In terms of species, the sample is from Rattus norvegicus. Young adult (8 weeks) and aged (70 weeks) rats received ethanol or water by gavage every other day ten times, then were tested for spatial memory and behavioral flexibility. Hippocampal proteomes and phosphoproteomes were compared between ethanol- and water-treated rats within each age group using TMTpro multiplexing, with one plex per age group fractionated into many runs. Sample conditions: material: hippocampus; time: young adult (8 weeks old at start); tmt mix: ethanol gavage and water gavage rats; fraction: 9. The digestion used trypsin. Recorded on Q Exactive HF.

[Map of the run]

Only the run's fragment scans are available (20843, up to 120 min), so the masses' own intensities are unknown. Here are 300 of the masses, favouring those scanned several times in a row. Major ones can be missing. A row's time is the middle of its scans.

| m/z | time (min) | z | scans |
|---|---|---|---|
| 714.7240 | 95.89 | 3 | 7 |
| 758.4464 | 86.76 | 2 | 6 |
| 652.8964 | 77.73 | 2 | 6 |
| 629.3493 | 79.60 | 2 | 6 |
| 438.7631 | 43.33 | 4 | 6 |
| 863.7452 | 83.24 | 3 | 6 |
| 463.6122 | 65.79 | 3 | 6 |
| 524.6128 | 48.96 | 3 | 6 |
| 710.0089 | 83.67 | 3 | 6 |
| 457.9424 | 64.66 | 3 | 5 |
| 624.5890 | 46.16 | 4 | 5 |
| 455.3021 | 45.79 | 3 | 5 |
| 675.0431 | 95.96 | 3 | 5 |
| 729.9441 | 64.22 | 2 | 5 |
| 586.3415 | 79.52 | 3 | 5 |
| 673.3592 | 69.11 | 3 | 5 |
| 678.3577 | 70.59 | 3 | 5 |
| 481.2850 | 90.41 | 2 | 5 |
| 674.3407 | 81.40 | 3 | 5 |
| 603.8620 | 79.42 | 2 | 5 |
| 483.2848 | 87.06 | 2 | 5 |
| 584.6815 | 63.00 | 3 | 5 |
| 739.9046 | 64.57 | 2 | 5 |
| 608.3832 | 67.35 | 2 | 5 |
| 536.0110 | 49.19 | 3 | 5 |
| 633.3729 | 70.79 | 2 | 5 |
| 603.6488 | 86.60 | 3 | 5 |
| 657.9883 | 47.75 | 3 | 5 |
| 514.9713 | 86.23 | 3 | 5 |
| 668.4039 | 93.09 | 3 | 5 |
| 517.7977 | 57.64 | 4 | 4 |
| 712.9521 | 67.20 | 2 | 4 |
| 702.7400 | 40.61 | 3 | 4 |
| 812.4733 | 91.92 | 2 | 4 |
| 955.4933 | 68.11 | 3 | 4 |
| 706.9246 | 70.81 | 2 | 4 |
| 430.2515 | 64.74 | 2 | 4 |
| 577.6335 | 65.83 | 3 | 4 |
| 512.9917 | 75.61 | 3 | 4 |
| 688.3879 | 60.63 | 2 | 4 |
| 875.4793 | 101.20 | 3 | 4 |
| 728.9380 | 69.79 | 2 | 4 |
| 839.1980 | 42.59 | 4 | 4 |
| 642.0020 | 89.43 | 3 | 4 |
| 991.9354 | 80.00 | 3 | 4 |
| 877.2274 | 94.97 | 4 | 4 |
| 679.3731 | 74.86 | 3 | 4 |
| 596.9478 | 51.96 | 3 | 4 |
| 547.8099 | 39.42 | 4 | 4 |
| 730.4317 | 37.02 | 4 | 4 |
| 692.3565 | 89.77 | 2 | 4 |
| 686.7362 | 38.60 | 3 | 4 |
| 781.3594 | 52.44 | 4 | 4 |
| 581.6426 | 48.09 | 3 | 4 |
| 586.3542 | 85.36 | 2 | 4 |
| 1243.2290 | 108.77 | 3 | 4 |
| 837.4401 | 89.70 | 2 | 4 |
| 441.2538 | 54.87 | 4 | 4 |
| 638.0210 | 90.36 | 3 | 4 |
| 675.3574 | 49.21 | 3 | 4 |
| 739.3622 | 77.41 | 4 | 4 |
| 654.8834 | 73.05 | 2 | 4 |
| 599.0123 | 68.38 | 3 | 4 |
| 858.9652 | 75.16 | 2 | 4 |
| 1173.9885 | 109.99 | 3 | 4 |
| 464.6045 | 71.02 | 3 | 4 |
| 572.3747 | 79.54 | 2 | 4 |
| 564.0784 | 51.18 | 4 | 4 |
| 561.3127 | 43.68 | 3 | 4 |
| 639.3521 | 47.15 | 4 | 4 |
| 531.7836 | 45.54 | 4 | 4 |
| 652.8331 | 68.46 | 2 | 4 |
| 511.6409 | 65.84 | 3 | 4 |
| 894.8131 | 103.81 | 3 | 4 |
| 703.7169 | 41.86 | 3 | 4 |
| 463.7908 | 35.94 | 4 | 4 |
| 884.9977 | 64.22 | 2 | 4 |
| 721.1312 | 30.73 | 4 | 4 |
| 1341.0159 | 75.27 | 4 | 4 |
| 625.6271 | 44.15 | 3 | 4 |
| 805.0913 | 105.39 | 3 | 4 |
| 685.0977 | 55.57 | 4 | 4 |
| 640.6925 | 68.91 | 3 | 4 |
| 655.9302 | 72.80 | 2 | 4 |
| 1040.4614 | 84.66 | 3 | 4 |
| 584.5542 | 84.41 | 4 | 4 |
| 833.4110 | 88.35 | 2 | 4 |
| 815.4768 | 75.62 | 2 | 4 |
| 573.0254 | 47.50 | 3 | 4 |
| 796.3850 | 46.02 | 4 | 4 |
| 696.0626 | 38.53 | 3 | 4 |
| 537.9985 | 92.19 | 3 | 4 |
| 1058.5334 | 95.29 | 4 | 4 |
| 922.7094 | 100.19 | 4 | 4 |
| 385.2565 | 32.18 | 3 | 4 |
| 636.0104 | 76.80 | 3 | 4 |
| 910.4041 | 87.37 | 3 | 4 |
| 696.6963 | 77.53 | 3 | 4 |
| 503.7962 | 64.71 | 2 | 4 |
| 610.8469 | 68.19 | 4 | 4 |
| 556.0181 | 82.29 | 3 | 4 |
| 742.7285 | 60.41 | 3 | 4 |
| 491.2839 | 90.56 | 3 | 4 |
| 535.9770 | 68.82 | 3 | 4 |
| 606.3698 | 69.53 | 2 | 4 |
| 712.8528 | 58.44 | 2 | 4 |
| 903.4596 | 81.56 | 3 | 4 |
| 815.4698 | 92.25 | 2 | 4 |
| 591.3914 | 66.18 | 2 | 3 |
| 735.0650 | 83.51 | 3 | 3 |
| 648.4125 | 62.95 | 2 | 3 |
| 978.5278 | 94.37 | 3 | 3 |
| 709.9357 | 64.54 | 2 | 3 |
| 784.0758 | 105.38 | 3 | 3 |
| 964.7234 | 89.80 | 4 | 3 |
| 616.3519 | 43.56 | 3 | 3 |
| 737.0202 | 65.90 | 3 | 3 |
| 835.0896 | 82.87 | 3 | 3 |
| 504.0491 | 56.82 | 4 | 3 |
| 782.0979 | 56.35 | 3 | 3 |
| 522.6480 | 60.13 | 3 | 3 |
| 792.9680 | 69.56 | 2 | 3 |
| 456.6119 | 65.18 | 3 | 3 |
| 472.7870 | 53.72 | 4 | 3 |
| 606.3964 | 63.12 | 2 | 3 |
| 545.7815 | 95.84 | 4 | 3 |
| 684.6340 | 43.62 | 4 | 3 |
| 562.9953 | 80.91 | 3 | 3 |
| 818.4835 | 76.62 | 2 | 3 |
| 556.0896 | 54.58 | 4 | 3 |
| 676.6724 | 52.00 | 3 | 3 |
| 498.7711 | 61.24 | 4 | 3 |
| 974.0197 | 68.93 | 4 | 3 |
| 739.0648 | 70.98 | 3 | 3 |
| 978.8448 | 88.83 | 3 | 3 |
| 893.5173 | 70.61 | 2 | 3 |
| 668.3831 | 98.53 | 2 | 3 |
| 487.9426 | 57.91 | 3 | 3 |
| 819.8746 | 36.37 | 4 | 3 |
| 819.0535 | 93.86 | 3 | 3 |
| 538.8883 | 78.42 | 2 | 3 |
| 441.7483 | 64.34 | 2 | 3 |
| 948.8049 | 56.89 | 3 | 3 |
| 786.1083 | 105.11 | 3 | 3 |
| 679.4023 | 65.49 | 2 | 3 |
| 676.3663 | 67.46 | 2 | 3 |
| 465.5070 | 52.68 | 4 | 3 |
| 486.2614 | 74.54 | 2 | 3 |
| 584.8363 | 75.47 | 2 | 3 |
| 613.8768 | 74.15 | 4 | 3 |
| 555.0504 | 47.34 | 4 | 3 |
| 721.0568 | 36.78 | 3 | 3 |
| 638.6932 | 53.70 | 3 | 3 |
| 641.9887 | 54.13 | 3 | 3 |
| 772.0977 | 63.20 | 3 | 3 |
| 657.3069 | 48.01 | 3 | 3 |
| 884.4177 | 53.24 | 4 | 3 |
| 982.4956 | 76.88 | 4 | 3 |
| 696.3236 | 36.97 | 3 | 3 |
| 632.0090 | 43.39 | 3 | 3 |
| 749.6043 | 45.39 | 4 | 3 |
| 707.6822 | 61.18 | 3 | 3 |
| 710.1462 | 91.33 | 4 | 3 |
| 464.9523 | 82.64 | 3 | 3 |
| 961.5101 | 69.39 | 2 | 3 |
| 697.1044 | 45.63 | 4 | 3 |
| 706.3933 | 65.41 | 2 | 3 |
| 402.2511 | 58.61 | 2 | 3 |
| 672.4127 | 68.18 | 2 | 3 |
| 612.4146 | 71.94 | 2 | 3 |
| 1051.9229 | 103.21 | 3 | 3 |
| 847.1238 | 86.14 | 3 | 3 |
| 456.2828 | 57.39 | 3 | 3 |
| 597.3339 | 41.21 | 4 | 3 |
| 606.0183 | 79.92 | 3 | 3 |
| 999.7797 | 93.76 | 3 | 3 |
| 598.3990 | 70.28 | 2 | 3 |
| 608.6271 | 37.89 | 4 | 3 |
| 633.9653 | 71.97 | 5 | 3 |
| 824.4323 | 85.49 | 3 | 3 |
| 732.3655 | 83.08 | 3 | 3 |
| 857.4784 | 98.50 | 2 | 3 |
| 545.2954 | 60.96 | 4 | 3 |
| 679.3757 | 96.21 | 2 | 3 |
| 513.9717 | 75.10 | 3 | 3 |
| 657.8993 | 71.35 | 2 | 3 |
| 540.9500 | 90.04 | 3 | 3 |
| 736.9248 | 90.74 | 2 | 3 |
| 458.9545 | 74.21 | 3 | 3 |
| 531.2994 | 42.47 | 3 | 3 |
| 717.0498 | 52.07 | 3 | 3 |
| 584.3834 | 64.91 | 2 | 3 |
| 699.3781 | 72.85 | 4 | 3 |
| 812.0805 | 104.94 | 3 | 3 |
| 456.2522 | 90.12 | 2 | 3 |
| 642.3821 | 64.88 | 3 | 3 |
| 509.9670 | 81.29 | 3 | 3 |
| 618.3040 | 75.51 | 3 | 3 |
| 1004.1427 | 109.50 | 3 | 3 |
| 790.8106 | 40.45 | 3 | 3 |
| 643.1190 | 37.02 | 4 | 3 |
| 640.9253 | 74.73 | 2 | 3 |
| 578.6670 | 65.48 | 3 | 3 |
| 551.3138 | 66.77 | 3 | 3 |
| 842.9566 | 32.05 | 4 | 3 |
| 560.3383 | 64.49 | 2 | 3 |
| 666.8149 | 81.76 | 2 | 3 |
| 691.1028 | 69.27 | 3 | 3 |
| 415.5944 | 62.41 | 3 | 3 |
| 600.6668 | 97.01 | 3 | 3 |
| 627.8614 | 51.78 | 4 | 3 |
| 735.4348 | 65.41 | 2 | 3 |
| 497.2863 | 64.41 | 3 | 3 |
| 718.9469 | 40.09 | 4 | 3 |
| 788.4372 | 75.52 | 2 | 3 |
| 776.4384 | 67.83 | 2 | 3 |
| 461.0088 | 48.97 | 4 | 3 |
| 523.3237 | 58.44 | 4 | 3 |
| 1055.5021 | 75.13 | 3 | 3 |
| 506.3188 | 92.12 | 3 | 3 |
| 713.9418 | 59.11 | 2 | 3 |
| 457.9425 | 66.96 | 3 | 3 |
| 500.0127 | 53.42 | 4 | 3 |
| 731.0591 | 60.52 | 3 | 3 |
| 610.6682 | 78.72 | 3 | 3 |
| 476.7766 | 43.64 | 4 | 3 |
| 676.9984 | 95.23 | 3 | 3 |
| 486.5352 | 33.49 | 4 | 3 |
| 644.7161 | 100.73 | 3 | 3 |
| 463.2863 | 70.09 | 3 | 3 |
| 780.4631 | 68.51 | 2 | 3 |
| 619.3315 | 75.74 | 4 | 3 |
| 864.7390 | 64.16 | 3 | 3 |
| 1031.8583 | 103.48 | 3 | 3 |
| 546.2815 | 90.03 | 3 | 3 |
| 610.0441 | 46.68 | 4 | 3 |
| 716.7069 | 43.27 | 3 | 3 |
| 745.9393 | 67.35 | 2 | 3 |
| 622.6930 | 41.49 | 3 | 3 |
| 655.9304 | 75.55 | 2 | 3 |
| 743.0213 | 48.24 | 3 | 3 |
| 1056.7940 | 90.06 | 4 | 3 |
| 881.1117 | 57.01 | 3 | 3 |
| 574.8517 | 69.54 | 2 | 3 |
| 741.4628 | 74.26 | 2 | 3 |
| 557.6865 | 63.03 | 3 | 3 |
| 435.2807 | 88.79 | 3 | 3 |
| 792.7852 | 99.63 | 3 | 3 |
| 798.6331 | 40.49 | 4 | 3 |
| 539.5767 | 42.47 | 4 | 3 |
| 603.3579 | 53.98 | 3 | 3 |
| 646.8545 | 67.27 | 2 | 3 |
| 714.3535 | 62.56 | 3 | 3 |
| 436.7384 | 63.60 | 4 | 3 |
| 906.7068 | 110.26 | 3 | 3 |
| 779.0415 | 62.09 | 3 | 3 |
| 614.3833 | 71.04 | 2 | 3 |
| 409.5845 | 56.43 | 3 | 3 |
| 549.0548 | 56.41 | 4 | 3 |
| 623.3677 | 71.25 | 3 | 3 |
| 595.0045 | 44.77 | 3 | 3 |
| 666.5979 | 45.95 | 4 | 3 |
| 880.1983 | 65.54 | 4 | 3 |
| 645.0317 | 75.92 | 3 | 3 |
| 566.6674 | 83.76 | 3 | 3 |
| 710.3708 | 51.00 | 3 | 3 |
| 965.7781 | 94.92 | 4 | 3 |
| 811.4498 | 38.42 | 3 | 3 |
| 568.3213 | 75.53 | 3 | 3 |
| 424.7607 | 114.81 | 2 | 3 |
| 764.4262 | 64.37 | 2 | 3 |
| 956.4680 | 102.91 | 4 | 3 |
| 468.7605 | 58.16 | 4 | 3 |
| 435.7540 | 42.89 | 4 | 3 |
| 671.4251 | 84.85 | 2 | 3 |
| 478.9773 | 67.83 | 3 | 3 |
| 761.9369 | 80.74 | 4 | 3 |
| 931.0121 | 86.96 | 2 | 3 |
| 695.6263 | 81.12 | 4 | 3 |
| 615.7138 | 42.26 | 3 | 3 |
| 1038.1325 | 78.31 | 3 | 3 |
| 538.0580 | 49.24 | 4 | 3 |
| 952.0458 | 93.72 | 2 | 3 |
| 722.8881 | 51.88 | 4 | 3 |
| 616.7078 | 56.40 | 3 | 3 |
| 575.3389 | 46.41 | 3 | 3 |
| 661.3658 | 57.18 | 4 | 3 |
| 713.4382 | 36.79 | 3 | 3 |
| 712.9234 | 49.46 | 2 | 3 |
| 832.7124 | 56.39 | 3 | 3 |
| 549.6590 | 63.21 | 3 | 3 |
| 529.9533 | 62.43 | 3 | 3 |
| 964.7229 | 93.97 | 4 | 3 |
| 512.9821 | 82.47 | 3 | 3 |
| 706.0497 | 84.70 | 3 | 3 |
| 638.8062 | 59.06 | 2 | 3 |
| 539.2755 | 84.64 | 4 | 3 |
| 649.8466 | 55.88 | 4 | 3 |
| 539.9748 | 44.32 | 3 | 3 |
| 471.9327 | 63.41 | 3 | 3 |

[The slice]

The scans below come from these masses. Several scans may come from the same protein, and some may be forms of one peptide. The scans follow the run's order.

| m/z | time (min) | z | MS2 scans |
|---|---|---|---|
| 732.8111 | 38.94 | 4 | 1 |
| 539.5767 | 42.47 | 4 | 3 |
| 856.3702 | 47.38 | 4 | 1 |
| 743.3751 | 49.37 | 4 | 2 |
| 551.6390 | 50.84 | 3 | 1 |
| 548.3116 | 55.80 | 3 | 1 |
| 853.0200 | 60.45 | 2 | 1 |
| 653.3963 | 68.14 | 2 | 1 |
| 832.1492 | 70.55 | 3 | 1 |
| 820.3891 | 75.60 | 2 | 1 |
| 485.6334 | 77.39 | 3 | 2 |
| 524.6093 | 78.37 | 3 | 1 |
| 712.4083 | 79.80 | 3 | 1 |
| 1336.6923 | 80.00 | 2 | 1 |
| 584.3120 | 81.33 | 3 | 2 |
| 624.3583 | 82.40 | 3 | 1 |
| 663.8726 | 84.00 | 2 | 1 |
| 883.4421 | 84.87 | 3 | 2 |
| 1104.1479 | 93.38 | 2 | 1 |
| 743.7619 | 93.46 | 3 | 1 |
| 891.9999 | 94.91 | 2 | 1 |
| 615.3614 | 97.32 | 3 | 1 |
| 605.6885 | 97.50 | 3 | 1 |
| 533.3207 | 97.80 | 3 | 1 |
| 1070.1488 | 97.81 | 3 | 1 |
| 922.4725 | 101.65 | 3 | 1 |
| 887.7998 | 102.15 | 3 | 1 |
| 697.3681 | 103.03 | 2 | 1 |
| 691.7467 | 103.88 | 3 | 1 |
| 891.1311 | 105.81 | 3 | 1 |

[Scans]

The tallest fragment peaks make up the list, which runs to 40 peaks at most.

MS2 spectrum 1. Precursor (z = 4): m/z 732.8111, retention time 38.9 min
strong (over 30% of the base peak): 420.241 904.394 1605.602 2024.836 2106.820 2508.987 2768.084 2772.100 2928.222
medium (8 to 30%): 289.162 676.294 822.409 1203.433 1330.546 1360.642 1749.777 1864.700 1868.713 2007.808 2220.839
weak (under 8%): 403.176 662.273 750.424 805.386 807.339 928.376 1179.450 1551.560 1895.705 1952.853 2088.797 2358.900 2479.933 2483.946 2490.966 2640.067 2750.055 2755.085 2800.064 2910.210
Peak assignments: 289.162 [y(3)], 403.176 [MRD internal], 420.241 [b(1)], 676.294 [y(7)], 805.386 [b(4)-NH3], 807.339 [y(8)], 822.409 [b(4)], 904.394 [y(9)], 1179.450 [y(11)], 1360.642 [b(9)-NH3], 1551.560 [y(14)], 1749.777 [b(12)], 2007.808 [b(14)-NH3], 2024.836 [b(14)], 2088.797 [y(19)-H2O], 2106.820 [y(19)], 2490.966 [y(22)-H2O], 2508.987 [y(22)], 2640.067 [b(20)], 2928.222 [parent]
Peptide candidates:
  [+304.2071]-DMRDPAAC[+57.0215]RPC[+57.0215]DC[+57.0215]DPMGSQDGGR (90%)
Source protein: Laminin subunit beta-2 (Lamb2, P15800)

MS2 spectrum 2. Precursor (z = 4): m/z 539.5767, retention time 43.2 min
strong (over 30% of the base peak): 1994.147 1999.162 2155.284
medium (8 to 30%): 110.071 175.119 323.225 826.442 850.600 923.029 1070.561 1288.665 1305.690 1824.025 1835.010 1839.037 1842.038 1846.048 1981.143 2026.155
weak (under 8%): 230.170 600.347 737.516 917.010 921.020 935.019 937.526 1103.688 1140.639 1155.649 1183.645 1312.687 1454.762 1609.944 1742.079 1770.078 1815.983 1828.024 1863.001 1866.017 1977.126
Peak assignments: 175.119 [y(1)], 600.347 [y(5)], 737.516 [b(1)], 826.442 [y(7)], 850.600 [b(2)], 1288.665 [y(11)-NH3], 1305.690 [y(11)], 1742.079 [a(10)], 1770.078 [b(10)], 2155.284 [parent]
Peptide candidates:
  [+304.2071]-K[+304.2071]IPPERPETLPNR (99%)
Source protein: SH3 domain-containing kinase-binding protein 1 (Sh3kbp1, Q925Q9)

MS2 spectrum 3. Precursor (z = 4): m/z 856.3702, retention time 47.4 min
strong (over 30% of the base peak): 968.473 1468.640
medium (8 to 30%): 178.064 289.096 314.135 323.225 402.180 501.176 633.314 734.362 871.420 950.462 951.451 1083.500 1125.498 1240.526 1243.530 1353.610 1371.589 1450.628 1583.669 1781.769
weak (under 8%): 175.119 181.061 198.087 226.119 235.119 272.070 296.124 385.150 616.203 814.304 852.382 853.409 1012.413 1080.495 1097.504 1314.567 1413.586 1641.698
Peak assignments: 175.119 [y(1)], 226.119 [PGA internal], 235.119 [PH internal], 289.096 [QC[+57.0215] internal], 296.124 [DPT-H2O internal], 314.135 [DPT internal], 402.180 [QLC[+57.0215] internal], 501.176 [PGAC[+57.0215]D internal], 633.314 [y(5)], 734.362 [y(6)], 853.409 [y(7)-H2O], 871.420 [y(7)], 950.462 [y(8)-H2O], 951.451 [y(8)-NH3], 968.473 [y(8)], 1083.500 [y(9)], 1243.530 [y(10)], 1314.567 [y(11)], 1371.589 [y(12)], 1413.586 [b(9)], 1450.628 [y(13)-H2O], 1468.640 [y(13)], 1583.669 [y(14)], 1641.698 [b(11)], 1781.769 [y(16)]
Peptide candidates:
  [+304.2071]-C[+57.0215]QLC[+57.0215]EC[+57.0215]SGNIDPTDPGAC[+57.0215]DPHTGQC[+57.0215]LR (99%)
Source protein: Laminin subunit beta-2 (Lamb2, P15800)

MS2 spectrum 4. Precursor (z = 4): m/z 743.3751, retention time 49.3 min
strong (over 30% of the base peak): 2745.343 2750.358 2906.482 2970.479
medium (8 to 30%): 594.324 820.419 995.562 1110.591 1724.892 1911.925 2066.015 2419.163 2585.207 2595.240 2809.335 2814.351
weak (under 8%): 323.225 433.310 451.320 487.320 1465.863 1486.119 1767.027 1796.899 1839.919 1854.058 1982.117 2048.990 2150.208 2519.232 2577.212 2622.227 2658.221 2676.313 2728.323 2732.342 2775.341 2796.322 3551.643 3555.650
Peak assignments: 487.320 [b(2)-CH4SO], 995.562 [y(5)], 1110.591 [y(6)], 1724.892 [y(11)], 1796.899 [b(13)-CH4SO], 1839.919 [y(12)], 1911.925 [b(14)-CH4SO], 2048.990 [y(14)-NH3], 2066.015 [y(14)], 2519.232 [y(18)], 2970.479 [parent]
Peptide candidates:
  [+304.2071]-M[+15.9949]VPQEPEDRLETDDQEMK[+304.2071]R (90%)
Source protein: Calcium/calmodulin-dependent protein kinase type IV (Camk4, P13234)

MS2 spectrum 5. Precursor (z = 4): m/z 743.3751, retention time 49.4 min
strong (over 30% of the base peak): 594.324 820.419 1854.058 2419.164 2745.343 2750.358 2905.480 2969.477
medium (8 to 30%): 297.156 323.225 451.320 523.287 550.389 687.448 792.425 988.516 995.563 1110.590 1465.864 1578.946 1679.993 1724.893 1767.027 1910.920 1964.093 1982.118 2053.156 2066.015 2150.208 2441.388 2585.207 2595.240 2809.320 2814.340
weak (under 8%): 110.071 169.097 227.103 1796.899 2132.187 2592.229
Same precursor as scan 4 and at about the same time. Shared peaks include that scan's y(5), y(6), y(11) and y(14).
Peak assignments: 995.563 [y(5)], 1110.590 [y(6)], 1724.893 [y(11)], 1796.899 [b(13)-CH4SO], 2066.015 [y(14)]
Peptide candidates:
  [+304.2071]-M[+15.9949]VPQEPEDRLETDDQEMK[+304.2071]R (60%)
Source protein: Calcium/calmodulin-dependent protein kinase type IV (Camk4, P13234), if the peptide is right

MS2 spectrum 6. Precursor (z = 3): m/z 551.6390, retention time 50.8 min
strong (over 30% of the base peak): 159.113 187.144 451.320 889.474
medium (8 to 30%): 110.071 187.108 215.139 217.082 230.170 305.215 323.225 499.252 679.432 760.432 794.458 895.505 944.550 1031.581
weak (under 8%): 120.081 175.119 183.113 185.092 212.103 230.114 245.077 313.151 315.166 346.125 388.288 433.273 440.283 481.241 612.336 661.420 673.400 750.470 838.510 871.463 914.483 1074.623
Peak assignments: 159.113 [a(2)], 187.108 [b(2)], 187.144 [TL-CO internal], 212.103 [QT-H2O internal], 215.139 [TL internal], 217.082 [TD internal], 230.114 [QT internal], 245.077 [DE internal], 305.215 [whole tag], 315.166 [b(3)], 346.125 [TDE internal], 451.320 [y(1)], 499.252 [b(5)-H2O], 612.336 [b(6)-H2O], 661.420 [y(3)-H2O], 679.432 [y(3)], 794.458 [y(4)], 895.505 [y(5)]
Peptide candidates:
  SVQTTLQTDEVK[+304.2071] (99%)
Source protein: Erlin-1 (Erlin1, B1WBY7)

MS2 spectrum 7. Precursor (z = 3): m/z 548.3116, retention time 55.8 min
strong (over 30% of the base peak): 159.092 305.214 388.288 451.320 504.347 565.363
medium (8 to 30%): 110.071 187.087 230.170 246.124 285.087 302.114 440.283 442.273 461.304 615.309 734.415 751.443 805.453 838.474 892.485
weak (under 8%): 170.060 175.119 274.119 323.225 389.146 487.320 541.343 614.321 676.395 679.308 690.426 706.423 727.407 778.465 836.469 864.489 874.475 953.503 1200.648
Peak assignments: 159.092 [immonium W], 246.124 [SW-CO internal], 274.119 [SW internal], 302.114 [WD internal], 305.214 [whole tag], 389.146 [WDS internal], 451.320 [y(1)], 487.320 [b(2)-NH3], 504.347 [b(2)], 565.363 [y(2)], 690.426 [b(3)], 734.415 [y(3)-NH3], 751.443 [y(3)], 805.453 [b(4)], 838.474 [y(4)], 864.489 [a(5)], 874.475 [b(5)-H2O], 892.485 [b(5)], 953.503 [y(5)]
Peptide candidates:
  AK[+304.2071]WDSWNK[+304.2071] (99%)
Source protein: Acyl-CoA-binding protein (Dbi, P11030)

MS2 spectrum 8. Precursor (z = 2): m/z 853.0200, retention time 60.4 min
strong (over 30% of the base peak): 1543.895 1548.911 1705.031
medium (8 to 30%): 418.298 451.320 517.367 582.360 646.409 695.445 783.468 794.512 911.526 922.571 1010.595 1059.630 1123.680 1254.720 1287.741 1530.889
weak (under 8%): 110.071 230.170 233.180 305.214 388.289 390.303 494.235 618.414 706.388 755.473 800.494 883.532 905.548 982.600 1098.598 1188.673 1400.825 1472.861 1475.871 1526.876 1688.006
Peak assignments: 110.071 [immonium H], 305.214 [whole tag], 390.303 [a(1)], 418.298 [b(1)], 451.320 [y(1)], 494.235 [VEHQ internal], 517.367 [b(2)], 582.360 [y(2)], 618.414 [a(3)], 646.409 [b(3)], 695.445 [y(3)], 755.473 [a(4)], 783.468 [b(4)], 794.512 [y(4)], 883.532 [a(5)], 905.548 [y(5)-NH3], 911.526 [b(5)], 922.571 [y(5)], 982.600 [a(6)], 1010.595 [b(6)], 1059.630 [y(6)], 1123.680 [b(7)], 1188.673 [y(7)], 1254.720 [b(8)], 1287.741 [y(8)], 1705.031 [parent]
Peptide candidates:
  [+304.2071]-IVEHQVLMK[+304.2071] (99%)
Source protein: Calcium/calmodulin-dependent protein kinase type IV (Camk4, P13234)

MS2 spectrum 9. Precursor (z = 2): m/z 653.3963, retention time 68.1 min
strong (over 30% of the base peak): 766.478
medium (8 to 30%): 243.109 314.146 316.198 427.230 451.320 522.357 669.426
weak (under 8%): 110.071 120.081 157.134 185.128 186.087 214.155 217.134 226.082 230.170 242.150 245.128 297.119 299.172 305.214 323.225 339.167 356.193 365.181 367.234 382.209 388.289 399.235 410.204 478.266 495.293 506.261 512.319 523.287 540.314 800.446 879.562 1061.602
Peak assignments: 120.081 [immonium F], 157.134 [a(2)], 185.128 [b(2)], 186.087 [AN internal], 214.155 [QL-CO internal], 217.134 [PF-CO internal], 242.150 [QL internal], 243.109 [NQ internal], 245.128 [PF internal], 299.172 [b(3)], 305.214 [whole tag], 314.146 [ANQ internal], 356.193 [NQL internal], 399.235 [a(4)], 410.204 [b(4)-NH3], 427.230 [b(4)], 451.320 [y(1)], 512.319 [a(5)], 522.357 [y(2)], 523.287 [b(5)-NH3], 540.314 [b(5)], 669.426 [y(3)], 766.478 [y(4)], 879.562 [y(5)]
Peptide candidates:
  LANQLPFAK[+304.2071] (99%)
Source protein: Armadillo repeat-containing protein 10 (Armc10, B1WBW4)

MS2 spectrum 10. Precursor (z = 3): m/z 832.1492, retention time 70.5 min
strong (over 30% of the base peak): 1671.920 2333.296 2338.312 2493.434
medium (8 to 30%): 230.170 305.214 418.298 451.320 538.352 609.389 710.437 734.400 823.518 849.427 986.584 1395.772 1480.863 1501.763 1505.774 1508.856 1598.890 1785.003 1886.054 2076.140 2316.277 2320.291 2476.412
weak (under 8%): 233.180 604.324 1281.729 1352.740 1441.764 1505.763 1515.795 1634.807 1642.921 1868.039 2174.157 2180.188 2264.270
Peak assignments: 305.214 [whole tag], 418.298 [b(1)], 451.320 [y(1)], 538.352 [y(2)], 609.389 [y(3)], 710.437 [y(4)], 734.400 [b(4)], 823.518 [y(5)], 849.427 [b(5)], 986.584 [y(6)], 1281.729 [b(6)], 1395.772 [b(7)], 1480.863 [a(8)], 1508.856 [b(8)], 1671.920 [b(9)], 1785.003 [b(10)], 1868.039 [b(11)-H2O], 1886.054 [b(11)]
Peptide candidates:
  [+304.2071]-INSDDK[+304.2071]NLYLTASK[+304.2071] (99%)
Source protein: Ras-related protein Rab-34 (Rab34, Q5U1Y1)

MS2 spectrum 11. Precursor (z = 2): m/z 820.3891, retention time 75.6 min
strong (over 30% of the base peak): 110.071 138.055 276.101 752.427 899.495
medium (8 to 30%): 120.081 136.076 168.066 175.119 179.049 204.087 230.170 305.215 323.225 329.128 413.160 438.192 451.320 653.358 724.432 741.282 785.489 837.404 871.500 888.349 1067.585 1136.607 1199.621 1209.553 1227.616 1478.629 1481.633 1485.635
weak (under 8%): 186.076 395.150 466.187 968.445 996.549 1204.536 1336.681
Peak assignments: 110.071 [immonium H], 120.081 [immonium F], 179.049 [y(1)], 276.101 [y(2)], 305.215 [whole tag], 329.128 [PAC[+57.0215] internal], 395.150 [y(3)-H2O], 413.160 [y(3)], 466.187 [PAC[+57.0215]H internal], 653.358 [b(4)], 724.432 [a(5)], 741.282 [y(6)], 752.427 [b(5)], 871.500 [a(6)], 888.349 [y(7)], 899.495 [b(6)], 996.549 [b(7)], 1067.585 [b(8)], 1199.621 [a(9)], 1227.616 [b(9)]
Peptide candidates:
  [+304.2071]-GFSGVFPAC[+57.0215]HPC[+57.0215] (99%)
Source protein: Laminin subunit beta-2 (Lamb2, P15800)

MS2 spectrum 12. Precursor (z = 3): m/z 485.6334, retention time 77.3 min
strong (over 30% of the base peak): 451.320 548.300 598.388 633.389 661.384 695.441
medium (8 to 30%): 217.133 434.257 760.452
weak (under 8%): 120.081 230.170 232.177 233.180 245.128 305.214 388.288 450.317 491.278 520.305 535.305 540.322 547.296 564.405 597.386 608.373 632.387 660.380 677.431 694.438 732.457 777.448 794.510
Peak assignments: 120.081 [immonium F], 217.133 [PF-CO internal], 245.128 [PF internal], 305.214 [whole tag], 434.257 [b(1)], 451.320 [y(1)], 491.278 [b(2)], 520.305 [a(3)], 548.300 [b(3)], 598.388 [y(2)], 633.389 [a(4)], 661.384 [b(4)], 677.431 [y(3)-H2O], 695.441 [y(3)], 732.457 [a(5)], 760.452 [b(5)], 794.510 [y(4)]
Peptide candidates:
  [+304.2071]-EGGIVPFK[+304.2071] (99%)
Source protein: Plasma membrane calcium-transporting ATPase 4 (Atp2b4, Q64542)

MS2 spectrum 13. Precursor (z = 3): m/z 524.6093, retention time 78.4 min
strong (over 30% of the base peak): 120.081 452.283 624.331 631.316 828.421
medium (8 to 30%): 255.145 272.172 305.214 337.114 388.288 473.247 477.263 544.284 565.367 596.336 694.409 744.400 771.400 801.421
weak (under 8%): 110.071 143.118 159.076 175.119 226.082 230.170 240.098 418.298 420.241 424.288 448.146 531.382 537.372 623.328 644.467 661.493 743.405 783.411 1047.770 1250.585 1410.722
Peak assignments: 120.081 [immonium F], 159.076 [SA internal], 175.119 [y(1)], 255.145 [y(2)-NH3], 272.172 [y(2)], 305.214 [whole tag], 420.241 [b(1)], 473.247 [y(4)], 477.263 [b(2)], 544.284 [y(5)], 596.336 [a(3)], 624.331 [b(3)], 631.316 [y(6)], 743.405 [a(4)], 744.400 [y(7)], 771.400 [b(4)], 783.411 [y(8)-H2O], 801.421 [y(8)], 828.421 [b(5)]
Peptide candidates:
  [+304.2071]-DGFFGLSASNPR (99%)
Source protein: Laminin subunit beta-2 (Lamb2, P15800)

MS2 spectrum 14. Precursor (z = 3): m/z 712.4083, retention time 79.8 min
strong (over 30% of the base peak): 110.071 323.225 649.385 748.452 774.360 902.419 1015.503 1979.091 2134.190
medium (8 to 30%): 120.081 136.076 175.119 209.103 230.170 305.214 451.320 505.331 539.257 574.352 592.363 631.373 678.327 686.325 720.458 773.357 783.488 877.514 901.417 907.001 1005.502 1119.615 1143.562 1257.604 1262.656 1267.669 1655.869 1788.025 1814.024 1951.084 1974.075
Peak assignments: 120.081 [immonium F], 136.076 [immonium Y], 175.119 [y(1)], 305.214 [whole tag], 505.331 [b(2)], 574.352 [b(3)-H2O], 592.363 [b(3)], 631.373 [b(4)-H2O], 649.385 [b(4)], 720.458 [a(5)], 748.452 [b(5)], 1814.024 [b(11)]
Peptide candidates:
  [+304.2071]-SISGVYVQNK[+304.2071]EFR (99%)
Source protein: Nuclear autoantigenic sperm protein (Nasp, Q66HD3)

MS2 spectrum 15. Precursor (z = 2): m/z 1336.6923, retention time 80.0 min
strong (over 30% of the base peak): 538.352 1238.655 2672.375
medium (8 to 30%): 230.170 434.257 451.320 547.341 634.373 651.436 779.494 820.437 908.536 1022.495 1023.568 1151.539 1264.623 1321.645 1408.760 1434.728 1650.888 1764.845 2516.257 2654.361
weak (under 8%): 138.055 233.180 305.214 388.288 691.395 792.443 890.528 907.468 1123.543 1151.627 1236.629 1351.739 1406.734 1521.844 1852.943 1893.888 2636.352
Peak assignments: 305.214 [whole tag], 434.257 [b(1)], 451.320 [y(1)], 538.352 [y(2)], 547.341 [b(2)], 634.373 [b(3)], 651.436 [y(3)], 691.395 [b(4)], 779.494 [y(4)], 792.443 [a(5)], 820.437 [b(5)], 890.528 [y(5)-H2O], 907.468 [b(6)], 908.536 [y(5)], 1022.495 [b(7)], 1023.568 [y(6)], 1123.543 [a(8)], 1151.539 [b(8)], 1151.627 [y(7)], 1236.629 [a(9)], 1238.655 [y(8)], 1264.623 [b(9)], 1321.645 [b(10)], 1351.739 [y(9)], 1406.734 [a(11)], 1408.760 [y(10)], 1434.728 [b(11)], 1521.844 [y(11)], 1650.888 [y(12)], 1764.845 [b(14)], 1852.943 [y(14)], 1893.888 [b(15)], 2672.375 [parent]
Peptide candidates:
  [+304.2071]-ELSGESDELGISQDEQLSK[+304.2071] (99%)
Source protein: SH3 domain-containing kinase-binding protein 1 (Sh3kbp1, Q925Q9)

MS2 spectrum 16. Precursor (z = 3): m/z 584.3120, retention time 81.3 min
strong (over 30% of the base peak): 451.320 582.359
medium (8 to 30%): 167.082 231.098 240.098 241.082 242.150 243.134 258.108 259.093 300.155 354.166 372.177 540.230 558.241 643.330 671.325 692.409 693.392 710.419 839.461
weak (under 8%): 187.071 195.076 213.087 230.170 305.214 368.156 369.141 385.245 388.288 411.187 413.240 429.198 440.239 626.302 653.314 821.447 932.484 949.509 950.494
Peak assignments: 187.071 [EG internal], 231.098 [a(2)], 240.098 [QE-H2O internal], 241.082 [b(2)-H2O], 242.150 [IQ internal], 243.134 [EL internal], 258.108 [QE internal], 259.093 [b(2)], 300.155 [LEG internal], 305.214 [whole tag], 354.166 [b(3)-H2O], 372.177 [b(3)], 413.240 [LEGL internal], 429.198 [ELEG internal], 451.320 [y(1)], 540.230 [b(5)-H2O], 558.241 [b(5)], 582.359 [y(2)], 643.330 [a(6)], 653.314 [b(6)-H2O], 671.325 [b(6)], 692.409 [y(3)-H2O], 693.392 [y(3)-NH3], 710.419 [y(3)], 821.447 [y(4)-H2O], 839.461 [y(4)], 949.509 [y(5)-H2O], 950.494 [y(5)-NH3]
Peptide candidates:
  EELEGLIQEQMK[+304.2071] (98%)
Source protein: Beta-adducin (Add2, Q05764)

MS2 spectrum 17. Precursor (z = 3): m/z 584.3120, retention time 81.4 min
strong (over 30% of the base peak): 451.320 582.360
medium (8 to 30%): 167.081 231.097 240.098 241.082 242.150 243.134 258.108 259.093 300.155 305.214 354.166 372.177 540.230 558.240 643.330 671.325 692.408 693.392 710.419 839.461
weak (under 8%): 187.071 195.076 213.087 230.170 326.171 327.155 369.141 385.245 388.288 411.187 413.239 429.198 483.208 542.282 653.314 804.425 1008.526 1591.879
The same precursor as scan 16 and at about the same time. The peaks in common include that scan's b(2), b(3), b(5), b(6), y(1), y(2), y(3) and y(4).
Peak assignments: 187.071 [EG internal], 231.097 [a(2)], 240.098 [QE-H2O internal], 241.082 [b(2)-H2O], 242.150 [IQ internal], 243.134 [EL internal], 258.108 [QE internal], 259.093 [b(2)], 300.155 [LEG internal], 305.214 [whole tag], 354.166 [b(3)-H2O], 372.177 [b(3)], 413.239 [LEGL internal], 429.198 [ELEG internal], 451.320 [y(1)], 483.208 [b(4)-H2O], 540.230 [b(5)-H2O], 558.240 [b(5)], 582.360 [y(2)], 643.330 [a(6)], 653.314 [b(6)-H2O], 671.325 [b(6)], 692.408 [y(3)-H2O], 693.392 [y(3)-NH3], 710.419 [y(3)], 839.461 [y(4)]
Peptide candidates:
  EELEGLIQEQMK[+304.2071] (99%)
Source protein: Beta-adducin (Add2, Q05764)

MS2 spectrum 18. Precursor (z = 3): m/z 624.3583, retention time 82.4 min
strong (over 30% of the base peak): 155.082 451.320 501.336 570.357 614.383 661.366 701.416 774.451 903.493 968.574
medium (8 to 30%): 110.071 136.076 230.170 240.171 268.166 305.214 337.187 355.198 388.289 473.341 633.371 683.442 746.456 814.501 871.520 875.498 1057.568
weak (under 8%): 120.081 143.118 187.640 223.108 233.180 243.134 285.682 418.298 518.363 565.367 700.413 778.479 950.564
Peak assignments: 136.076 [immonium Y], 155.082 [PG internal], 243.134 [LE internal], 268.166 [PGL internal], 305.214 [whole tag], 355.198 [PGLS internal], 451.320 [y(1)], 473.341 [a(2)], 501.336 [b(2)], 614.383 [y(2)], 633.371 [a(3)], 661.366 [b(3)], 701.416 [y(3)], 746.456 [a(4)], 774.451 [b(4)], 814.501 [y(4)], 871.520 [y(5)], 875.498 [a(5)], 903.493 [b(5)], 950.564 [y(6)-H2O], 968.574 [y(6)], 1057.568 [b(7)]
Peptide candidates:
  [+304.2071]-PVC[+57.0215]LEPGLSYK[+304.2071] (99%)
Source protein: Laminin subunit beta-2 (Lamb2, P15800)

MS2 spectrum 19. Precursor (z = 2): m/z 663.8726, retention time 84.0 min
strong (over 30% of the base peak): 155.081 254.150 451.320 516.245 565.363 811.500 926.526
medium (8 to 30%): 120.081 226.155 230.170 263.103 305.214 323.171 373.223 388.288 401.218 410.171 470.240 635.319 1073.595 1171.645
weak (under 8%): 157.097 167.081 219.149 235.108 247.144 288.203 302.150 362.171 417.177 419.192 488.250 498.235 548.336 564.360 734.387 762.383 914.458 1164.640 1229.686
Peak assignments: 120.081 [immonium F], 157.097 [b(2)], 305.214 [whole tag], 373.223 [a(4)], 401.218 [b(4)], 451.320 [y(1)], 488.250 [a(5)], 498.235 [b(5)-H2O], 516.245 [b(5)], 811.500 [y(4)], 926.526 [y(5)]
Peptide candidates:
  GVFPDNFVK[+304.2071] (85%)
  GVPFDNFVK[+304.2071] (10%)
The peaks leave doubt about the order of one residue pair.
Source protein: SH3 domain-containing kinase-binding protein 1 (Sh3kbp1, Q925Q9)

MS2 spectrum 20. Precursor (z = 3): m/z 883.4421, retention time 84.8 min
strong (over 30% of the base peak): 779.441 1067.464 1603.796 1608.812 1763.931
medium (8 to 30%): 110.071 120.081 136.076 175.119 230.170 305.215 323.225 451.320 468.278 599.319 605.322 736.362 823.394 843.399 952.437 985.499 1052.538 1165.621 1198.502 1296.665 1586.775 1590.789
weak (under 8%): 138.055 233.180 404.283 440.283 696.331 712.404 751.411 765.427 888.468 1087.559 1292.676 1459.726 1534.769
Peak assignments: 110.071 [immonium H], 120.081 [immonium F], 136.076 [immonium Y], 175.119 [y(1)], 305.215 [whole tag], 696.331 [b(4)], 751.411 [y(7)], 843.399 [b(5)], 888.468 [y(8)], 1292.676 [y(12)]
Peptide candidates:
  [+304.2071]-GSSC[+57.0215]FPVDTTGFSLHSAIYAAR (90%)
Source protein: Beta-adducin (Add2, Q05764)

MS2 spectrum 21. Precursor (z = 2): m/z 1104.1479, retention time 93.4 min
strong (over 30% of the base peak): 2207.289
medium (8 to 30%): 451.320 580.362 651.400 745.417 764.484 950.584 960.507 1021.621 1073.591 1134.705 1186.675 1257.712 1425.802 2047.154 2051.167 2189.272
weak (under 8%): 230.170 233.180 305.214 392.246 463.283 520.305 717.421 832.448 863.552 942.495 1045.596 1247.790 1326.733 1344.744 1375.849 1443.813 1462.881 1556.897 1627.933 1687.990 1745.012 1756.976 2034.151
Peak assignments: 305.214 [whole tag], 392.246 [b(1)], 451.320 [y(1)], 463.283 [b(2)], 520.305 [b(3)], 580.362 [y(2)], 651.400 [y(3)], 717.421 [a(5)], 745.417 [b(5)], 764.484 [y(4)], 832.448 [b(6)], 863.552 [y(5)], 942.495 [b(7)-H2O], 950.584 [y(6)], 960.507 [b(7)], 1021.621 [y(7)], 1045.596 [a(8)], 1073.591 [b(8)], 1134.705 [y(8)], 1186.675 [b(9)], 1247.790 [y(9)], 1257.712 [b(10)], 1326.733 [b(11)-H2O], 1344.744 [b(11)], 1375.849 [y(10)], 1425.802 [b(12)-H2O], 1443.813 [b(12)], 1462.881 [y(11)], 1556.897 [b(13)], 1627.933 [b(14)], 1687.990 [y(13)], 1745.012 [y(14)], 1756.976 [b(15)], 2207.289 [parent]
Peptide candidates:
  [+304.2071]-SAGPQSQLLASVIAEK[+304.2071] (99%)
Source protein: Beta-adducin (Add2, Q05764)

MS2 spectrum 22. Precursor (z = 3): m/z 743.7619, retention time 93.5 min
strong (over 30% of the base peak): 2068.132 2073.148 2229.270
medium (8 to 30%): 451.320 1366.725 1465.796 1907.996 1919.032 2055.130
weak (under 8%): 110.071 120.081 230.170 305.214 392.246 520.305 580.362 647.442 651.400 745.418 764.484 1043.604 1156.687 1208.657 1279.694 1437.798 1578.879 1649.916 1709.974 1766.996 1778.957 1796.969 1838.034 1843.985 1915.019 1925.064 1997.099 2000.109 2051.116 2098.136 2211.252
Peak assignments: none
Peptide candidates: no reliable match

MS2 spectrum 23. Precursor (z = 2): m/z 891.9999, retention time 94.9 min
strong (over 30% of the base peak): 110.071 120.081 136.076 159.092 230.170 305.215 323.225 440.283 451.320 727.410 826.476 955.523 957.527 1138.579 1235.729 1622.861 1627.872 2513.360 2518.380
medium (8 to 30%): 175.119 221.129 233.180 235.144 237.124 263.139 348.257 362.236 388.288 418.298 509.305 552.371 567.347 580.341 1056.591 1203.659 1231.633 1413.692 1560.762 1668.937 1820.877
Peak assignments: 120.081 [immonium F], 305.215 [whole tag], 362.236 [b(1)], 451.320 [y(1)], 509.305 [b(2)], 552.371 [y(2)], 580.341 [b(3)], 727.410 [b(4)], 826.476 [b(5)], 955.523 [b(6)], 957.527 [y(5)], 1056.591 [y(6)], 1203.659 [y(7)], 1231.633 [b(8)]
Peptide candidates:
  [+304.2071]-GFAFVEFETK[+304.2071] (99%)
Source protein: La-related protein 7 (Larp7, Q5XI01)

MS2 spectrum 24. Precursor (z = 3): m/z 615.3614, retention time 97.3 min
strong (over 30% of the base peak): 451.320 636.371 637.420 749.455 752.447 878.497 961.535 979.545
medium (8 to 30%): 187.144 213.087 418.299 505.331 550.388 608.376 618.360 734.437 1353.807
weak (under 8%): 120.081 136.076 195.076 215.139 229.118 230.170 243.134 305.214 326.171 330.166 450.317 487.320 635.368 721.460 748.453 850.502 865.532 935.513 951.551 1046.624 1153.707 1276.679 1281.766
Peak assignments: 187.144 [TI-CO internal], 215.139 [TI internal], 229.118 [ID internal], 243.134 [LE internal], 305.214 [whole tag], 330.166 [TID internal], 418.299 [b(1)], 451.320 [y(1)], 487.320 [b(2)-H2O], 505.331 [b(2)], 550.388 [y(2)], 608.376 [a(3)], 618.360 [b(3)-H2O], 636.371 [b(3)], 637.420 [y(3)], 721.460 [a(4)], 734.437 [y(4)-H2O], 749.455 [b(4)], 752.447 [y(4)], 850.502 [a(5)], 865.532 [y(5)], 878.497 [b(5)], 951.551 [a(6)], 961.535 [b(6)-H2O], 979.545 [b(6)], 1276.679 [b(9)-H2O]
Peptide candidates:
  [+304.2071]-LSMLETIDSVK[+304.2071] (99%)
Source protein: Pyridoxal phosphate homeostasis protein (Plpbp, A0ABK0LN13)

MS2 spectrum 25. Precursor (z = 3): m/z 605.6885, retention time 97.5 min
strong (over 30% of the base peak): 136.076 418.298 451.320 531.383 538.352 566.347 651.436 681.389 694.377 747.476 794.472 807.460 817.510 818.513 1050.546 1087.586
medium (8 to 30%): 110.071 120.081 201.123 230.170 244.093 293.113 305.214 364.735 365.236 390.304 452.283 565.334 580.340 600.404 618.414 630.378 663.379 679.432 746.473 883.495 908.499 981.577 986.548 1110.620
Peak assignments: 120.081 [immonium F], 305.214 [whole tag], 451.320 [y(1)], 452.283 [b(1)], 566.347 [y(2)], 580.340 [b(2)], 663.379 [b(3)-H2O], 679.432 [y(3)], 681.389 [b(3)], 794.472 [b(4)], 908.499 [y(5)]
Peptide candidates:
  [+304.2071]-FQTLINDLDK[+304.2071] (99%)
Source protein: Disheveled-associated activator of morphogenesis 1 (Daam1, A0A8I6GM04)

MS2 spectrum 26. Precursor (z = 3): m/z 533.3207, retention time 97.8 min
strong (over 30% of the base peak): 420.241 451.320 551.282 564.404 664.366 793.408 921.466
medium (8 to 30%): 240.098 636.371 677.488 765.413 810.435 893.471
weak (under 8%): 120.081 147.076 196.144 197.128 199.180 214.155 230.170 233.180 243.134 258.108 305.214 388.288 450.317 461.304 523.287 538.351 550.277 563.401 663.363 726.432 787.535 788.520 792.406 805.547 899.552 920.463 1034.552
Peak assignments: 240.098 [EQ-H2O internal], 243.134 [LE internal], 258.108 [EQ internal], 305.214 [whole tag], 420.241 [b(1)], 451.320 [y(1)], 523.287 [a(2)], 551.282 [b(2)], 564.404 [y(2)], 636.371 [a(3)], 664.366 [b(3)], 677.488 [y(3)], 765.413 [a(4)], 787.535 [y(4)-H2O], 788.520 [y(4)-NH3], 793.408 [b(4)], 805.547 [y(4)], 893.471 [a(5)], 921.466 [b(5)], 1034.552 [b(6)]
Peptide candidates:
  [+304.2071]-DMLEQLLK[+304.2071] (99%)
Source protein: Disheveled-associated activator of morphogenesis 1 (Daam1, A0A8I6GM04)

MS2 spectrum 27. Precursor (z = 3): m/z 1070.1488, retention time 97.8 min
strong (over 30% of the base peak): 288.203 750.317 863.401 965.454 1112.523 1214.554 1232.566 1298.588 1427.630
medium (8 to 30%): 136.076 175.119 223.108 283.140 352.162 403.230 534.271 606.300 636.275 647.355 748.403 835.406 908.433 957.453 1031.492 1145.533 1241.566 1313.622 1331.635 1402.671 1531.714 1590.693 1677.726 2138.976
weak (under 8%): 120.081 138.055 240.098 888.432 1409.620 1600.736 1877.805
Peak assignments: 120.081 [immonium F], 136.076 [immonium Y], 175.119 [y(1)], 240.098 [b(2)-H2O], 283.140 [PAN internal], 288.203 [y(2)], 403.230 [y(3)], 534.271 [y(4)], 606.300 [PSGHNL internal], 636.275 [b(6)], 647.355 [y(5)], 748.403 [y(6)], 750.317 [b(7)], 835.406 [a(8)], 863.401 [b(8)], 908.433 [y(7)], 965.454 [y(8)], 1031.492 [b(10)], 1112.523 [y(9)], 1145.533 [b(11)], 1214.554 [b(12)-H2O], 1232.566 [b(12)], 1241.566 [y(10)], 1298.588 [y(11)], 1313.622 [b(13)-H2O], 1331.635 [b(13)], 1402.671 [b(14)], 1409.620 [y(12)-H2O], 1427.630 [y(12)], 1531.714 [b(15)], 1590.693 [y(13)], 1600.736 [b(16)-H2O], 1677.726 [y(14)], 1877.805 [y(16)]
Peptide candidates:
  [+42.0106]-TNPSGHNLPANSVAESYEGEFGC[+57.0215]TLMDLR (99%)
Source protein: Plasma membrane calcium-transporting ATPase 4 (Atp2b4, Q64542)

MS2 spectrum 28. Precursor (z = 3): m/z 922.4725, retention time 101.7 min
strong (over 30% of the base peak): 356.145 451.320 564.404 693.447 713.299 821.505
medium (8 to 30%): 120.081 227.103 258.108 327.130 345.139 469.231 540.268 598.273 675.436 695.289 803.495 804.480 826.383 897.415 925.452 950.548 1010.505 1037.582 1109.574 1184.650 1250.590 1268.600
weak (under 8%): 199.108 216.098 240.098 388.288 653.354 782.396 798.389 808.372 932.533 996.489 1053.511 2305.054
Peak assignments: 120.081 [immonium F], 199.108 [PE-CO internal], 216.098 [NT internal], 227.103 [PE internal], 240.098 [EQ-H2O internal], 258.108 [EQ internal], 327.130 [NTE-H2O internal], 345.139 [NTE internal], 356.145 [PEE internal], 451.320 [y(1)], 469.231 [PEEL internal], 540.268 [b(5)], 564.404 [y(2)], 598.273 [PEELE internal], 653.354 [b(6)], 675.436 [y(3)-H2O], 693.447 [y(3)], 713.299 [PEELED internal], 782.396 [b(7)], 803.495 [y(4)-H2O], 804.480 [y(4)-NH3], 821.505 [y(4)], 897.415 [b(8)], 932.533 [y(5)-H2O], 950.548 [y(5)], 1010.505 [b(9)], 1037.582 [y(6)], 1109.574 [b(10)], 1184.650 [y(7)]
Peptide candidates:
  LAPEELEDLVQNTEFSEQELK[+304.2071] (99%)
Source protein: Hippocalcin-like protein 4 (Hpcal4, P35332)

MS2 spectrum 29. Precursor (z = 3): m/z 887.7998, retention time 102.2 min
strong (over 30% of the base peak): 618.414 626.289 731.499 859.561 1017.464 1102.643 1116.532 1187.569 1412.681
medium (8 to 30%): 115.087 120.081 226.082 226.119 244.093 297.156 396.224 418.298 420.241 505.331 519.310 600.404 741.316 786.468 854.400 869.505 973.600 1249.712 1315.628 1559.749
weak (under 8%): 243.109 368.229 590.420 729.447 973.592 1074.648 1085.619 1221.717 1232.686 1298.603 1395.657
Peak assignments: 120.081 [immonium F], 226.082 [NE-H2O internal], 226.119 [PQ internal], 243.109 [QN internal], 244.093 [NE internal], 297.156 [PQA internal], 396.224 [PQAV internal], 418.298 [b(1)], 505.331 [b(2)], 590.420 [a(3)], 600.404 [b(3)-H2O], 618.414 [b(3)], 626.289 [y(5)], 731.499 [b(4)], 741.316 [y(6)], 854.400 [y(7)], 859.561 [b(5)], 973.600 [b(6)], 1017.464 [y(8)], 1074.648 [a(7)], 1085.619 [b(7)-NH3], 1102.643 [b(7)], 1116.532 [y(9)], 1187.569 [y(10)], 1221.717 [a(8)], 1232.686 [b(8)-NH3], 1249.712 [b(8)], 1298.603 [y(11)-NH3], 1315.628 [y(11)], 1395.657 [y(12)-NH3], 1412.681 [y(12)], 1559.749 [y(13)]
Peptide candidates:
  [+304.2071]-ISLLQNEFPQAVYIDSYNSR (99%)
Source protein: NADH dehydrogenase [ubiquinone] 1 alpha subcomplex assembly factor 3 (Ndufaf3, O08776)

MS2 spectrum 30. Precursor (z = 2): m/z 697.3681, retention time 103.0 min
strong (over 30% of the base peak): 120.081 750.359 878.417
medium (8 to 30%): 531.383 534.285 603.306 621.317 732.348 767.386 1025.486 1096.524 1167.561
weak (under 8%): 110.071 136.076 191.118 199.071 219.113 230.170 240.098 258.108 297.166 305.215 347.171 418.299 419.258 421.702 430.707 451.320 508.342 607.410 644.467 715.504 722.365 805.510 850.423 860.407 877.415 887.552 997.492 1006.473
Peak assignments: none
Peptide candidates: no peptide assigned

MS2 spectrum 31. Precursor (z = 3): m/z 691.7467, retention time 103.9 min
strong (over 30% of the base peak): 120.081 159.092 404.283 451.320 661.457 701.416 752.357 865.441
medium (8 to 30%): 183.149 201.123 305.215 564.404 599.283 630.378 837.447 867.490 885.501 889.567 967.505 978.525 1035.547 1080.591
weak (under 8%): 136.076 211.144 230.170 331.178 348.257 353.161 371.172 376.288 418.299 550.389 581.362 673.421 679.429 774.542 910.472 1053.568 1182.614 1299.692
Peak assignments: 159.092 [immonium W], 183.149 [LP-CO internal], 211.144 [LP internal], 305.215 [whole tag], 353.161 [PSW-H2O internal], 371.172 [PSW internal], 376.288 [a(1)], 404.283 [b(1)], 451.320 [y(1)], 564.404 [y(2)], 599.283 [PSWLD internal], 630.378 [b(3)], 661.457 [y(3)], 673.421 [a(4)], 701.416 [b(4)], 774.542 [y(4)], 867.490 [b(6)-H2O], 885.501 [b(6)], 889.567 [y(5)], 1053.568 [b(7)-H2O], 1299.692 [b(9)]
Peptide candidates:
  [+304.2071]-VPEAPSWLDLPIK[+304.2071] (99%)
Source protein: Antigen-presenting glycoprotein CD1d (Cd1d, Q63493)

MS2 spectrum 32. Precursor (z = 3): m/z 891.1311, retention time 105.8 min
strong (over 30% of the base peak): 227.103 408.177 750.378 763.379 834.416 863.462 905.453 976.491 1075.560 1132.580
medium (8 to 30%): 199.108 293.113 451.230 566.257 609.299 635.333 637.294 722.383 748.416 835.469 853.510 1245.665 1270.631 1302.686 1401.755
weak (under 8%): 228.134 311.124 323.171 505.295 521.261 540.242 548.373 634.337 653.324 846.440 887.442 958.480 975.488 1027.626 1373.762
Peak assignments: 199.108 [PE-CO internal], 227.103 [PE internal], 228.134 [AVG internal], 293.113 [y(2)-H2O], 311.124 [y(2)], 323.171 [PPQ internal], 408.177 [y(3)], 451.230 [PPQQ internal], 505.295 [b(2)], 521.261 [y(4)], 540.242 [PQQDA internal], 566.257 [PPQQD internal], 634.337 [b(3)], 637.294 [PPQQDA internal], 653.324 [PQQDAI internal], 763.379 [b(4)], 834.416 [b(5)], 887.442 [b(6)-H2O], 905.453 [b(6)], 958.480 [b(7)-H2O], 976.491 [b(7)], 1075.560 [b(8)], 1132.580 [b(9)], 1245.665 [b(10)], 1270.631 [y(11)], 1302.686 [b(11)], 1373.762 [a(12)], 1401.755 [b(12)]
Peptide candidates:
  [+304.2071]-AEEEAAAVGLGVPPQQDAILPEY (99%)
Source protein: Calcium/calmodulin-dependent protein kinase type IV (Camk4, P13234)

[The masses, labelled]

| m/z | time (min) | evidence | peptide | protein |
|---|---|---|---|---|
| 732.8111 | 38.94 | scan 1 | [+304.2071]-DMRDPAAC[+57.0215]RPC[+57.0215]DC[+57.0215]DPMGSQDGGR | Lamb2 |
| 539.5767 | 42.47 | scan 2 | [+304.2071]-K[+304.2071]IPPERPETLPNR | Sh3kbp1 |
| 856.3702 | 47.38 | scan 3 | [+304.2071]-C[+57.0215]QLC[+57.0215]EC[+57.0215]SGNIDPTDPGAC[+57.0215]DPHTGQC[+57.0215]LR | Lamb2 |
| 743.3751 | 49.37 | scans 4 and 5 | [+304.2071]-M[+15.9949]VPQEPEDRLETDDQEMK[+304.2071]R | Camk4 |
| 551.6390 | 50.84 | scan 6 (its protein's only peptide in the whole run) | SVQTTLQTDEVK[+304.2071] | Erlin1 (rests on one peptide) |
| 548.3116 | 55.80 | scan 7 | AK[+304.2071]WDSWNK[+304.2071] | Dbi |
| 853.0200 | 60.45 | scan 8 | [+304.2071]-IVEHQVLMK[+304.2071] | Camk4 |
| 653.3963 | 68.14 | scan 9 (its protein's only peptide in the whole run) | LANQLPFAK[+304.2071] | Armc10 (rests on one peptide) |
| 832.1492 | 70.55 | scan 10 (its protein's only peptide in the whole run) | [+304.2071]-INSDDK[+304.2071]NLYLTASK[+304.2071] | Rab34 (rests on one peptide) |
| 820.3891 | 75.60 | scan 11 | [+304.2071]-GFSGVFPAC[+57.0215]HPC[+57.0215] | Lamb2 |
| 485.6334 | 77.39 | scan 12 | [+304.2071]-EGGIVPFK[+304.2071] | Atp2b4 |
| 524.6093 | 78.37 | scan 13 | [+304.2071]-DGFFGLSASNPR | Lamb2 |
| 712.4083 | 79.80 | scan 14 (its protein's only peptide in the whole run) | [+304.2071]-SISGVYVQNK[+304.2071]EFR | Nasp (rests on one peptide) |
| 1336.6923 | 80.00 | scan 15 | [+304.2071]-ELSGESDELGISQDEQLSK[+304.2071] | Sh3kbp1 |
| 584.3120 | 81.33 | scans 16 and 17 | EELEGLIQEQMK[+304.2071] | Add2 |
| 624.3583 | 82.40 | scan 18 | [+304.2071]-PVC[+57.0215]LEPGLSYK[+304.2071] | Lamb2 |
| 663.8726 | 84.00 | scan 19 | GVFPDNFVK[+304.2071] | Sh3kbp1 |
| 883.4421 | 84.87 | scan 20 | [+304.2071]-GSSC[+57.0215]FPVDTTGFSLHSAIYAAR | Add2 |
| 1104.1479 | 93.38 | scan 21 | [+304.2071]-SAGPQSQLLASVIAEK[+304.2071] | Add2 |
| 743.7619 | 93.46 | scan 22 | unlabelled | - |
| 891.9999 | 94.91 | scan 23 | [+304.2071]-GFAFVEFETK[+304.2071] | Larp7 |
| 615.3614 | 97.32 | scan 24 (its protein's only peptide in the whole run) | [+304.2071]-LSMLETIDSVK[+304.2071] | Plpbp (rests on one peptide) |
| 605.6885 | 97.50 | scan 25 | [+304.2071]-FQTLINDLDK[+304.2071] | Daam1 |
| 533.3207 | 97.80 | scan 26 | [+304.2071]-DMLEQLLK[+304.2071] | Daam1 |
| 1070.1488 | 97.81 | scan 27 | [+42.0106]-TNPSGHNLPANSVAESYEGEFGC[+57.0215]TLMDLR | Atp2b4 |
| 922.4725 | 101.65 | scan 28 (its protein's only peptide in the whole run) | LAPEELEDLVQNTEFSEQELK[+304.2071] | Hpcal4 (rests on one peptide) |
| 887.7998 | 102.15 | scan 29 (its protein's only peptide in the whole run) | [+304.2071]-ISLLQNEFPQAVYIDSYNSR | Ndufaf3 (rests on one peptide) |
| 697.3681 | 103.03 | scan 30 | unlabelled | - |
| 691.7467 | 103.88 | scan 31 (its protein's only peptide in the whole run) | [+304.2071]-VPEAPSWLDLPIK[+304.2071] | Cd1d (rests on one peptide) |
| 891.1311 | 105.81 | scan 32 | [+304.2071]-AEEEAAAVGLGVPPQQDAILPEY | Camk4 |

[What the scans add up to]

- Scans 1, 3, 11, 13 and 18: 5 peptides of Laminin subunit beta-2 (Lamb2, P15800). These scans cover residues 403-425, 457-468, 683-693, 986-1012 and 1182-1193 of its 1801 residues.
- Scans 2, 15 and 19: 3 peptides of SH3 domain-containing kinase-binding protein 1 (Sh3kbp1, Q925Q9). These scans cover residues 154-172, 360-368 and 407-419 of its 709 residues.
- Scans 4, 8 and 32: 3 peptides of Calcium/calmodulin-dependent protein kinase type IV (Camk4, P13234). These scans cover residues 187-195, 417-435 and 452-474 of its 474 residues. Scan 5 may belong here too.
- Scans 12 and 27: 2 peptides of Plasma membrane calcium-transporting ATPase 4 (Atp2b4, Q64542). These scans cover residues 2-30 and 608-615 of its 1203 residues.
- Scans 16, 17, 20 and 21: 3 peptides of Beta-adducin (Add2, Q05764). These scans cover residues 65-76, 198-219 and 512-527 of its 725 residues.
- Scans 25 and 26: 2 peptides of Disheveled-associated activator of morphogenesis 1 (Daam1, A0A8I6GM04). These scans cover residues 257-266 and 726-733 of its 1078 residues.